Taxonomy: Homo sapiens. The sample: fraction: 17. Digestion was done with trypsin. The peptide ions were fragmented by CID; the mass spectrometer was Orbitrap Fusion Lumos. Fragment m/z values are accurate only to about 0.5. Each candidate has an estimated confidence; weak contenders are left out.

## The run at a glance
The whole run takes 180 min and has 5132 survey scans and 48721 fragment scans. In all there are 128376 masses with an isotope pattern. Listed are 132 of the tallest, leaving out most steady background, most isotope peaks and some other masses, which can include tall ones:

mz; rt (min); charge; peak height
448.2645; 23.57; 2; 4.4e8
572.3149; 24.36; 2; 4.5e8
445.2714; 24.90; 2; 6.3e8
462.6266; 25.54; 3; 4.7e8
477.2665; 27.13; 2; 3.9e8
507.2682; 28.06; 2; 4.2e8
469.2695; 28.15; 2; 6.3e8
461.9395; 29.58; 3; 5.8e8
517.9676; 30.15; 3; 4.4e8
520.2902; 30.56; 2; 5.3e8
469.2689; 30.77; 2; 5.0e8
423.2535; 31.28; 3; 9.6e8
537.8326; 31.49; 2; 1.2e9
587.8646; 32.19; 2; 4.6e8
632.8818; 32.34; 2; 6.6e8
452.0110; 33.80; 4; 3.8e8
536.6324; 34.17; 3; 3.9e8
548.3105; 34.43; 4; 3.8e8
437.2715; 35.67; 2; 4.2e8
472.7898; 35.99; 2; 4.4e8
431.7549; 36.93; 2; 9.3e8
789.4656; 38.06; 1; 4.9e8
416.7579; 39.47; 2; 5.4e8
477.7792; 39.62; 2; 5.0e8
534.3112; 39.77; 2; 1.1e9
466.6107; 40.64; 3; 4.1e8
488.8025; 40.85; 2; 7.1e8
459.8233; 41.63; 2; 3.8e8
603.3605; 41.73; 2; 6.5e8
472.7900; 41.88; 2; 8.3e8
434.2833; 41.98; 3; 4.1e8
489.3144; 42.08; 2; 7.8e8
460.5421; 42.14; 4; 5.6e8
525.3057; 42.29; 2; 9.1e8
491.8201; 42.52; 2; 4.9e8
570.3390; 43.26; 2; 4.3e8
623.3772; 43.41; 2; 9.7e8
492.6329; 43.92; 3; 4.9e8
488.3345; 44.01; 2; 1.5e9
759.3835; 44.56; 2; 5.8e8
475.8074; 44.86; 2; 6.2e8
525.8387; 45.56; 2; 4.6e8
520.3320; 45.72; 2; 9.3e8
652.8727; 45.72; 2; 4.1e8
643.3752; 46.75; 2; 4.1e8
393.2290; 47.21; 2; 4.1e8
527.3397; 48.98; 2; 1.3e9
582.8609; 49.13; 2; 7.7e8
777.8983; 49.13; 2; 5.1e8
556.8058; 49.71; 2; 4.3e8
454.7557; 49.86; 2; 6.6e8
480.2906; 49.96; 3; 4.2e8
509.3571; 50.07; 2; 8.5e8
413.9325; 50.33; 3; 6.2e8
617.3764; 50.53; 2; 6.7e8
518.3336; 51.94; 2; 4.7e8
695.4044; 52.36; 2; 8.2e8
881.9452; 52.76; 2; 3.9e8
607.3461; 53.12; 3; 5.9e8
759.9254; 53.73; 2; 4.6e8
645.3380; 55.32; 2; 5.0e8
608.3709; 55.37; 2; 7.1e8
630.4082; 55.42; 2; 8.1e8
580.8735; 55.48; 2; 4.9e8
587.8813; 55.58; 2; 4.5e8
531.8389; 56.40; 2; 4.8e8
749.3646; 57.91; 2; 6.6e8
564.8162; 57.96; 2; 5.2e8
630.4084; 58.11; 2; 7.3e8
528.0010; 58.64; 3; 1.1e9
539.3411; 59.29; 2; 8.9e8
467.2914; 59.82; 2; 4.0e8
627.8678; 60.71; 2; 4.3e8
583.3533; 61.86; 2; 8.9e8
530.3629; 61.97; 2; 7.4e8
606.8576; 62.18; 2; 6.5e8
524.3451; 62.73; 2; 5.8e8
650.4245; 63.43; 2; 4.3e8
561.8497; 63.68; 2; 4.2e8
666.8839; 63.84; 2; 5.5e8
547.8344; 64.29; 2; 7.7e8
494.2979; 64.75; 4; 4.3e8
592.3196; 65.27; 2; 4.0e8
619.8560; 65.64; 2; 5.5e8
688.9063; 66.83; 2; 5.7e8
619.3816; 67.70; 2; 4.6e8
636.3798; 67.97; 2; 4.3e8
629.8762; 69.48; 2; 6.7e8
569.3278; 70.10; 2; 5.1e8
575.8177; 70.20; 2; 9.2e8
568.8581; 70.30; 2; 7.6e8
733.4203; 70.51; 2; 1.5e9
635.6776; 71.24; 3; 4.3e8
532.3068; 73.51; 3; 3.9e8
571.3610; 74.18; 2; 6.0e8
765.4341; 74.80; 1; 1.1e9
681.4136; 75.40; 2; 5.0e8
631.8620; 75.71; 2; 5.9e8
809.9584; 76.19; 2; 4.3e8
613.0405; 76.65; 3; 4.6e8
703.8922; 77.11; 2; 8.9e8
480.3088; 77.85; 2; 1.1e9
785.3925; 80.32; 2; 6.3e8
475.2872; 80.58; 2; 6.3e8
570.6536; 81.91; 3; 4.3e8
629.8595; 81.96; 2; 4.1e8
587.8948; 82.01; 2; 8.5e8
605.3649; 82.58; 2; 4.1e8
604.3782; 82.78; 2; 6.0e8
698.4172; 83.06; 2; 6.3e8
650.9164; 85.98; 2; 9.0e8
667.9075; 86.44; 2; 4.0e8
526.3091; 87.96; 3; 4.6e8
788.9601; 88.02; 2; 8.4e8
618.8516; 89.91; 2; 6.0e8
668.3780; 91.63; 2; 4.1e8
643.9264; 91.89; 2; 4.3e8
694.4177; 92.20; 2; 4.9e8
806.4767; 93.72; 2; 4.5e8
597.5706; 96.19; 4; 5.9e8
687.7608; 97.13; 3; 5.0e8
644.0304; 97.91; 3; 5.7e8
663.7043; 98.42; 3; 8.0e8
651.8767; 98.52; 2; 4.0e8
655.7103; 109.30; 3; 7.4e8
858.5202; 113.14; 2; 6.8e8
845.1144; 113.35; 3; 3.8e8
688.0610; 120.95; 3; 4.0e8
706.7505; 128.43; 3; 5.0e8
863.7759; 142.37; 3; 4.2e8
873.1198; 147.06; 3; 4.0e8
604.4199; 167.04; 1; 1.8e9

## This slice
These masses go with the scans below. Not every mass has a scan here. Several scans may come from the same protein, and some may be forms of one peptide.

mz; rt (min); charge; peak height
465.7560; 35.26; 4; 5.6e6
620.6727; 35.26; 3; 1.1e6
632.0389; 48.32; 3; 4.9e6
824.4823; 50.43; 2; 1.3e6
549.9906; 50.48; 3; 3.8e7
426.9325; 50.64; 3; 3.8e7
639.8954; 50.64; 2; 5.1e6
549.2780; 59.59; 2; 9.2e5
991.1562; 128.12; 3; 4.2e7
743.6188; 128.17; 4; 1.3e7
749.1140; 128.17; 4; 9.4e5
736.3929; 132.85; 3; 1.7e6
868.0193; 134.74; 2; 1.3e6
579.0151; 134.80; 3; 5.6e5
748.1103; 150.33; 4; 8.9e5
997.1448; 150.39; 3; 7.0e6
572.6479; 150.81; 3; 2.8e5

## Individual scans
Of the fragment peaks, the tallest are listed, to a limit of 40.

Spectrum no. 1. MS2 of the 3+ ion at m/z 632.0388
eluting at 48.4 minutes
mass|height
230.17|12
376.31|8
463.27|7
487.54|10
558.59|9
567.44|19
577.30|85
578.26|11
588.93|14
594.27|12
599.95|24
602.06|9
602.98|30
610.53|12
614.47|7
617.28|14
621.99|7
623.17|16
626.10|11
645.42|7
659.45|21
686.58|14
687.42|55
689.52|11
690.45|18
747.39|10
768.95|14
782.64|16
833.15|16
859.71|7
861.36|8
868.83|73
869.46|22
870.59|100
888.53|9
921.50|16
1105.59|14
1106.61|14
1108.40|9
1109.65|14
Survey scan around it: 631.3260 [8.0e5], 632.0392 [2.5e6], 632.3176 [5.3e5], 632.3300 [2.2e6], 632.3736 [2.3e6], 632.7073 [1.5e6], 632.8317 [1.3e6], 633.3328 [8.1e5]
Fragment ions:
y1 +K(+229.16): 376.31
y2 +S: 463.27
y4 +GG: 577.30
y5 +L: 690.45
y7 +C(+57.02)A: 921.50
y9++ +K(+229.16)V: 689.52
y11++ +GE: 782.64
b5++: 487.54
b6++ +C(+57.02): 567.44
b7++ +A: 602.98
b8++ +L: 659.45
b9++ +G: 687.42
b6-H2O++: 558.59
precursor-H2O+++: 626.10
y4 13C: 578.26
First choice: (+229.16)-TGEK(+229.16)VC(+57.02)ALGGSK(+229.16)
Chance of being right: 99%
Source protein: WD repeat-containing protein 1 (WDR1, O75083)

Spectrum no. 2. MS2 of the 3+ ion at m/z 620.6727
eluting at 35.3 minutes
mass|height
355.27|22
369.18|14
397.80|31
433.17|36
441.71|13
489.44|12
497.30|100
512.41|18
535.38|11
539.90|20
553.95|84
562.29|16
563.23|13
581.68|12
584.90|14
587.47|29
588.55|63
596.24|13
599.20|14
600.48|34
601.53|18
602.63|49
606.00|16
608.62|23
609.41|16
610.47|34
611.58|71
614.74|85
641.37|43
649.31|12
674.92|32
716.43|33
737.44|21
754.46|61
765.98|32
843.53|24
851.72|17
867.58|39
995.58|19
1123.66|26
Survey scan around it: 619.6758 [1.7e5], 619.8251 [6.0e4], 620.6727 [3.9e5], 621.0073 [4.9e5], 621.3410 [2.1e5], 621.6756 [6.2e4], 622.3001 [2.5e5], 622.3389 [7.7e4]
Fragment ions:
y4: 512.41
y5 +E: 641.37
y6 +L: 754.46
y7 +L: 867.58
y8 +Q: 995.58
y10 +GA: 1123.66
y10++: 562.29
b4: 600.48
b5 +H: 737.44
b6++ +G: 397.80
b7++ +A: 433.17
b8++ +Q: 497.30
b9++ +L: 553.95
b10++ +L: 610.47
b11++ +E: 674.92
b14++ +TVH: 843.53
y8-H2O++: 489.44
b12-H2O++: 716.43
b13-H2O++: 765.98
precursor-H2O+++: 614.74
First choice: (+229.16)-QGQGHGAQLLETVHR
Chance of being right: 99%
Source protein: Histone acetyltransferase type B catalytic subunit (HAT1, O14929)

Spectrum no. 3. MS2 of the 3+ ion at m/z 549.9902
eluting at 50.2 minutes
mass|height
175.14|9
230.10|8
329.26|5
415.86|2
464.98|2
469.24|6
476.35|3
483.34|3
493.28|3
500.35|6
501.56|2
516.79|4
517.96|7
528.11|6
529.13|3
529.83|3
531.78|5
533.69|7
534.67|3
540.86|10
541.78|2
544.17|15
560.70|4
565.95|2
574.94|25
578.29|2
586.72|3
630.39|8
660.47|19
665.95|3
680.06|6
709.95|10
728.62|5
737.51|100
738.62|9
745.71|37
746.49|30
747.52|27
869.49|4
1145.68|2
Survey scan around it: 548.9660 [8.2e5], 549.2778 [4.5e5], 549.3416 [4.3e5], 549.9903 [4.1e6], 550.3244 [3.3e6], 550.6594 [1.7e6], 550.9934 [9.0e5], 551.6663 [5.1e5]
Fragment ions:
y1 +R: 175.14
y4 +PID: 500.35
y8++: 529.83
y9++ +N: 586.72
y10++ +F: 660.47
b1 +(+229.16)-V: 329.26
b2 +F: 476.35
b7++: 574.94
b9++ +PI: 680.06
b10++ +D: 737.51
y4-NH3: 483.34
b4-NH3: 630.39
b10-H2O++: 728.62
precursor-H2O+++: 544.17
First choice: (+229.16)-VFNGSGK(+229.16)PIDR
Chance of being right: 99%
Source protein: V-type proton ATPase subunit B, brain isoform (ATP6V1B2, P21281)

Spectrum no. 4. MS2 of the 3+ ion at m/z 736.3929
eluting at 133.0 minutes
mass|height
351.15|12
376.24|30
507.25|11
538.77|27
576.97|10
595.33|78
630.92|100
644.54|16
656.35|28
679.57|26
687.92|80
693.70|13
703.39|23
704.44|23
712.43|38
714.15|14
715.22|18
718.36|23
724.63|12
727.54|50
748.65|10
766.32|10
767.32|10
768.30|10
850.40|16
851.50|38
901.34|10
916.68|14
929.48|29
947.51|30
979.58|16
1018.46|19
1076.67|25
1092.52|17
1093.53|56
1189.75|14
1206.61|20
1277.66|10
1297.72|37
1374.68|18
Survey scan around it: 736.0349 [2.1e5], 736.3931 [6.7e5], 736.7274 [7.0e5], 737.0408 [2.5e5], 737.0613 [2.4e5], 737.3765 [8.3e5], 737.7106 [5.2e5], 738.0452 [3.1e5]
Fragment ions:
y1 +K(+229.16): 376.24
y3 +C(+47.98)E: 656.35
y5 +YQ: 947.51
y6 +A: 1018.46
y9++ +EFL: 704.44
b8: 1076.67
b8++: 538.77
b9 +L: 1189.75
b9++: 595.33
b10++ +A: 630.92
b11++ +Y: 712.43
b14++ +QC(+47.98)E: 916.68
y4-H2O: 766.32
b11-H2O++: 703.39
b7 or y5-H2O: 929.48
First choice: (+229.16)-LALTTAEFLAYQC(+47.98)EK(+229.16)
Chance of being right: 90%
Source protein: V-type proton ATPase subunit B, brain isoform (ATP6V1B2, P21281) (or a close relative)

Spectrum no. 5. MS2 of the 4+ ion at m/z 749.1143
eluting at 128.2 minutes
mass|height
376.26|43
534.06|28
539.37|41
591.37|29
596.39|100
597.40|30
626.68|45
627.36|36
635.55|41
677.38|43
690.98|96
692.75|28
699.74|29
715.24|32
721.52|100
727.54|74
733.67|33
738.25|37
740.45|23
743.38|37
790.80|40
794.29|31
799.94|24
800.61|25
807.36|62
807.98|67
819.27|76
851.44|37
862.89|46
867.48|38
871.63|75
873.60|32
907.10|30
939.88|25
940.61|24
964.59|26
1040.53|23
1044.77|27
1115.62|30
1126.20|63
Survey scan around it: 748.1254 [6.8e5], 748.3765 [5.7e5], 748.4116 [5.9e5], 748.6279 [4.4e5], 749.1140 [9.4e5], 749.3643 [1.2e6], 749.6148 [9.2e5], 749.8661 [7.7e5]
Fragment ions:
y1 +K(+229.16): 376.26
y2 +Y: 539.37
y3 +G: 596.39
y4 +F: 743.38
y7++ +E(+21.98)TA: 534.06
y8++ +D: 591.37
y10++ +GD: 677.38
y12++ +LF: 807.36
y13++ +Q: 871.63
y14++ +H: 939.88
y16+++ +YT: 715.24
b5: 851.44
b7 +YT: 1115.62
b9++ +HQ: 690.98
b13++: 907.10
b14++ +D: 964.59
b17++ +E(+21.98)TA: 1126.20
First choice: (+229.16)-TFFPEYTHQLFGDDETAFGYK(+229.16) and a sodium ion in place of a proton (+21.982 Da), position not fixed by the fragments
Chance of being right: 90%
Source protein: Histone acetyltransferase type B catalytic subunit (HAT1, O14929)

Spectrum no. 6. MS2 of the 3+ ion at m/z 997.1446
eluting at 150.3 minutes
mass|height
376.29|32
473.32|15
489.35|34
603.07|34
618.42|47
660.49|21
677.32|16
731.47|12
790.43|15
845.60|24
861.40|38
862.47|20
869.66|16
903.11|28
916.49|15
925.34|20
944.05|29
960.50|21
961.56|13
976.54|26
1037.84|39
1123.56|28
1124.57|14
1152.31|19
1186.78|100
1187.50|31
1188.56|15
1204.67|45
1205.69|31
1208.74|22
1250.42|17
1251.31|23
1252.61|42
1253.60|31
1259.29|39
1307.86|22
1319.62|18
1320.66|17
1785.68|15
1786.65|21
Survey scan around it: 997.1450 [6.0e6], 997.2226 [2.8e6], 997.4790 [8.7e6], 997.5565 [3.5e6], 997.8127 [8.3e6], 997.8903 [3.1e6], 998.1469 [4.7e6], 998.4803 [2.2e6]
Fragment ions:
y1 +K(+229.16): 376.29
y2 +L: 489.35
y3 +E: 618.42
y4 +L: 731.47
y5 +N: 845.60
y6 +D: 960.50
y8 +PF: 1204.67
y8++: 603.07
y9 +D: 1319.62
y9++: 660.49
y12++ +C(+57.02)EE: 869.66
b4: 677.32
b5 +L: 790.43
b6 +A: 861.40
b7 +D: 976.54
b8 +F: 1123.56
b9 +E: 1252.61
b13: 1785.68
b18++: 1186.78
b19++ +E: 1251.31
b20++ +L: 1307.86
b6 13C: 862.47
y6 13C: 961.56
b8 13C: 1124.57
y8 13C: 1205.69
b9 13C: 1253.60
y9 13C: 1320.66
b13 13C: 1786.65
First choice: (+229.16)-ADFNLADFEC(+57.02)EEDPFDNLELK(+229.16)
Chance of being right: 99%
Source protein: Ubiquitin-associated protein 1 (UBAP1, Q9NZ09)

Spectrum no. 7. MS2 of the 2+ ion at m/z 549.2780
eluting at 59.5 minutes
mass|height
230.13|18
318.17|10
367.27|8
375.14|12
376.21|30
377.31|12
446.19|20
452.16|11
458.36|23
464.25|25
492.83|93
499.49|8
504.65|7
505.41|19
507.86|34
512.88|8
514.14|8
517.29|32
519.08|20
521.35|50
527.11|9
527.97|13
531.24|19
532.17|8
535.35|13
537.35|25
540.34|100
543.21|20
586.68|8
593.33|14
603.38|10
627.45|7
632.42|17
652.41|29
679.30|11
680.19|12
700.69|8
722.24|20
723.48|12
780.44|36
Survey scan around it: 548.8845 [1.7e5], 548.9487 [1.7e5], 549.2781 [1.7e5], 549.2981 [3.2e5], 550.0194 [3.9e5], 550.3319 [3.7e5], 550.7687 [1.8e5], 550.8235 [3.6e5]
Fragment ions:
y1 +K(+229.16): 376.21
y2 +E: 505.41
y3 +M(+15.99): 652.41
y5 +GA: 780.44
y6++ +F: 464.25
y7++ +G: 492.83
b3 +(+42.01)-AGF: 318.17
b4 +G: 375.14
b5 +A: 446.19
b6 +M(+15.99): 593.33
b7 +E: 722.24
precursor-H2O++: 540.34
First choice: (+42.01)-AGFGAM(+15.99)EK(+229.16)
Chance of being right: 99%
Source protein: Histone acetyltransferase type B catalytic subunit (HAT1, O14929)

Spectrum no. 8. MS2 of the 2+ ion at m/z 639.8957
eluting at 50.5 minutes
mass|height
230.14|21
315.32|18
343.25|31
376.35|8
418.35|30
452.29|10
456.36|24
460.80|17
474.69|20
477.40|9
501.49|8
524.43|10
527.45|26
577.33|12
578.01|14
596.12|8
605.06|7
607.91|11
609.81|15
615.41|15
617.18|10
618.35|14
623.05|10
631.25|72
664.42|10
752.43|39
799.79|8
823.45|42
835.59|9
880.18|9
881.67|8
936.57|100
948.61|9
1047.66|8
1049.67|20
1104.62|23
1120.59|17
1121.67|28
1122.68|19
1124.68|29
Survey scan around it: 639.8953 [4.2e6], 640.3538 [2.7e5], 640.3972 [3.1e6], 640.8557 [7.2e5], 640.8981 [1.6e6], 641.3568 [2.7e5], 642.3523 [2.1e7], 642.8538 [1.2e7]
Fragment ions:
y6: 615.41
y7 +H: 752.43
y8 +A: 823.45
y9 +L: 936.57
b1 +(+229.16)-I: 343.25
b2 +L: 456.36
b3 +A: 527.45
b4 +H: 664.42
b6 +NG: 835.59
b6++: 418.35
b7 +L: 948.61
b8 +V: 1047.66
b8++: 524.43
b9 +G: 1104.62
a1: 315.32
precursor-H2O++: 631.25
First choice: (+229.16)-ILAHNGLVGR
Chance of being right: 99%
Source protein: Insulin-like growth factor 2 mRNA-binding protein 2 (IGF2BP2, Q9Y6M1)

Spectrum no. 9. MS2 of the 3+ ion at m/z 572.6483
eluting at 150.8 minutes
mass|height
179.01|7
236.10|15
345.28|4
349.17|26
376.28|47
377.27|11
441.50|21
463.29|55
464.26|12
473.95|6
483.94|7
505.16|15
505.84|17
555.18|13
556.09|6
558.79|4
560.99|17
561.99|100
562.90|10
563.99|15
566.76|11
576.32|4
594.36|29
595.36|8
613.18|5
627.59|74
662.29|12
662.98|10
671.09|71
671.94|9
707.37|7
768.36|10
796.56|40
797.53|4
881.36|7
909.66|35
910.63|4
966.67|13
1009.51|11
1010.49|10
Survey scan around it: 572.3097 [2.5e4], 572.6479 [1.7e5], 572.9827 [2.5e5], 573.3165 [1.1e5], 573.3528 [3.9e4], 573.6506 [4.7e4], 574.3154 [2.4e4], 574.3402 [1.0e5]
Fragment ions:
y1 +K(+229.16): 376.28
y2 +S: 463.29
y3 +M: 594.36
y4 +L: 707.37
y8++: 613.18
b4: 768.36
b5 +L: 881.36
b5++: 441.50
b6 +Q: 1009.51
b6++: 505.16
b7++ +L: 561.99
b8++ +M: 627.59
b9++ +S: 671.09
y3-H2O: 576.32
b9-H2O++ or b9-NH3++: 662.29
precursor-H2O+++: 566.76
y1 13C: 377.27
y3 13C: 595.36
First choice: (+229.16)-MMEFLQLMSK(+229.16)
Chance of being right: 99%
Source protein: Ubiquitin-associated protein 1 (UBAP1, Q9NZ09)

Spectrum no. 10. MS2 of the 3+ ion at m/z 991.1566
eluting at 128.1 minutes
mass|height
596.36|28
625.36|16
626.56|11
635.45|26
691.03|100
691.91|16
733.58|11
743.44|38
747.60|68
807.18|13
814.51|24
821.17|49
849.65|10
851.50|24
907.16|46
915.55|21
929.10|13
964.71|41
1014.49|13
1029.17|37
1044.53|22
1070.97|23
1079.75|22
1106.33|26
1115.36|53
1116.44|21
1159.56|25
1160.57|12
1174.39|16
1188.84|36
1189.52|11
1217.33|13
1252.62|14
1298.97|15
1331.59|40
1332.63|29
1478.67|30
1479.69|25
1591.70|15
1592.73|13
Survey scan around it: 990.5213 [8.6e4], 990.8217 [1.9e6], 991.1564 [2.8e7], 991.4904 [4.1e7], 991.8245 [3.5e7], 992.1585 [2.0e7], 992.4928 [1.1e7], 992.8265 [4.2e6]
Against scan 5, the neutral mass is about 21.98 Da lighter. The peaks in common include scan 5's b9++, b13++, b14++, y3 and y4. Moved by the same mass, divided by the ion's charge: scan 5's b17++ to 1115.36, y14++ to 929.10.
Fragment ions:
y3 +GYK(+229.16): 596.36
y4 +F: 743.44
y5 +A: 814.51
y6 +T: 915.55
y7 +E: 1044.53
y8 +D: 1159.56
y10 +GD: 1331.59
y11 +F: 1478.67
y12 +L: 1591.70
y14++ +HQ: 929.10
y18++: 1174.39
b3 +(+229.16)-TFF: 625.36
b6 +PEY: 1014.49
b8 +TH: 1252.62
b9++ +Q: 691.03
b10++ +L: 747.60
b11++ +F: 821.17
b12++ +G: 849.65
b13++ +D: 907.16
b14++ +D: 964.71
b15++ +E: 1029.17
b16++ +T: 1079.75
b17++ +A: 1115.36
b18++ +F: 1188.84
b19++ +G: 1217.33
b20++ +Y: 1298.97
b5 or y13-H2O++: 851.50
b16-NH3++ or b16-H2O++: 1070.97
y8 13C: 1160.57
y10 13C: 1332.63
y11 13C: 1479.69
y12 13C: 1592.73
First choice: (+229.16)-TFFPEYTHQLFGDDETAFGYK(+229.16)
Chance of being right: 99%
Source protein: Histone acetyltransferase type B catalytic subunit (HAT1, O14929)

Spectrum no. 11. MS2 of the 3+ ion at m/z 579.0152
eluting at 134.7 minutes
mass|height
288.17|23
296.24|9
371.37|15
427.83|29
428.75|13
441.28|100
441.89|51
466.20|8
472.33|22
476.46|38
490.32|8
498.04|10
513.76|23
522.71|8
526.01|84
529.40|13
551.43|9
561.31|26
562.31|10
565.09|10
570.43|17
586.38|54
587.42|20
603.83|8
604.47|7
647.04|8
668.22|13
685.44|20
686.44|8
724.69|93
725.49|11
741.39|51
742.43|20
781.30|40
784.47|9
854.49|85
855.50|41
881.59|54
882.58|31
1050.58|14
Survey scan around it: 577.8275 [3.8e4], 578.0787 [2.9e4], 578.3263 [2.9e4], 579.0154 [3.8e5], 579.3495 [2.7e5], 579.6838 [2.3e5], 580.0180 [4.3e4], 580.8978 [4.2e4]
Fragment ions:
y2 +LR: 288.17
y4 +QL: 529.40
y5 +G: 586.38
y6 +V: 685.44
y7 +V: 784.47
y8 +P: 881.59
y8++: 441.28
y9++ +L: 498.04
b5: 741.39
b5++: 371.37
b6 +L: 854.49
b6++: 427.83
b7++ +P: 476.46
b8 +V: 1050.58
b8++: 526.01
b10++ +VG: 603.83
b11++ +Q: 668.22
b12++ +L: 724.69
b13++ +L: 781.30
b3-NH3: 466.20
y5 13C: 587.42
y6 13C: 686.44
b5 13C: 742.43
b6 13C: 855.50
y8 13C: 882.58
First choice: (+229.16)-VGPEELPVVGQLLR
Chance of being right: 99%
Source protein: Testis-expressed protein 10 (TEX10, Q9NXF1)

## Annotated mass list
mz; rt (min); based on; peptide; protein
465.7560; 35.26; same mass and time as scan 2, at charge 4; (+229.16)-QGQGHGAQLLETVHR; HAT1
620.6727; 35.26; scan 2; (+229.16)-QGQGHGAQLLETVHR; HAT1
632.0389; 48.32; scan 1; (+229.16)-TGEK(+229.16)VC(+57.02)ALGGSK(+229.16); WDR1
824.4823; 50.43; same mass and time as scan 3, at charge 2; (+229.16)-VFNGSGK(+229.16)PIDR; ATP6V1B2
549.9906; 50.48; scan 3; (+229.16)-VFNGSGK(+229.16)PIDR; ATP6V1B2
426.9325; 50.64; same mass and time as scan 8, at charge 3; (+229.16)-ILAHNGLVGR; IGF2BP2
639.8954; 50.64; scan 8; (+229.16)-ILAHNGLVGR; IGF2BP2
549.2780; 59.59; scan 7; (+42.01)-AGFGAM(+15.99)EK(+229.16); HAT1
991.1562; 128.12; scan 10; (+229.16)-TFFPEYTHQLFGDDETAFGYK(+229.16); HAT1
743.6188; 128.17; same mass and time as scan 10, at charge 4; (+229.16)-TFFPEYTHQLFGDDETAFGYK(+229.16); HAT1
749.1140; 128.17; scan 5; (+229.16)-TFFPEYTHQLFGDDETAFGYK(+229.16), carrying a sodium ion in place of a proton (+21.982 Da) at an undetermined site; HAT1
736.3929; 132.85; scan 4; (+229.16)-LALTTAEFLAYQC(+47.98)EK(+229.16); ATP6V1B2 (or a close relative)
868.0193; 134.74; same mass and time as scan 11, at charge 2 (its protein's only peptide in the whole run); (+229.16)-VGPEELPVVGQLLR; TEX10 (rests on one peptide)
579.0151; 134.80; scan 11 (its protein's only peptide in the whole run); (+229.16)-VGPEELPVVGQLLR; TEX10 (rests on one peptide)
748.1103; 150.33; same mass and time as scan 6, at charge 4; (+229.16)-ADFNLADFEC(+57.02)EEDPFDNLELK(+229.16); UBAP1
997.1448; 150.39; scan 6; (+229.16)-ADFNLADFEC(+57.02)EEDPFDNLELK(+229.16); UBAP1
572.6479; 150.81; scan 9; (+229.16)-MMEFLQLMSK(+229.16); UBAP1

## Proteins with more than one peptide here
- Scans 2, 5, 7 and 10: 3 peptides of Histone acetyltransferase type B catalytic subunit (HAT1, O14929). These scans cover residues 2-9, 50-70 and 248-262 of its 419 residues.
- Scans 3 and 4: 2 peptides of V-type proton ATPase subunit B, brain isoform (ATP6V1B2, P21281). These scans cover residues 131-141 and 277-291 of its 511 residues. 1 of the peptides could also come from a close relative.
- Scans 6 and 9: 2 peptides of Ubiquitin-associated protein 1 (UBAP1, Q9NZ09). These scans cover residues 152-172 and 457-466 of its 502 residues.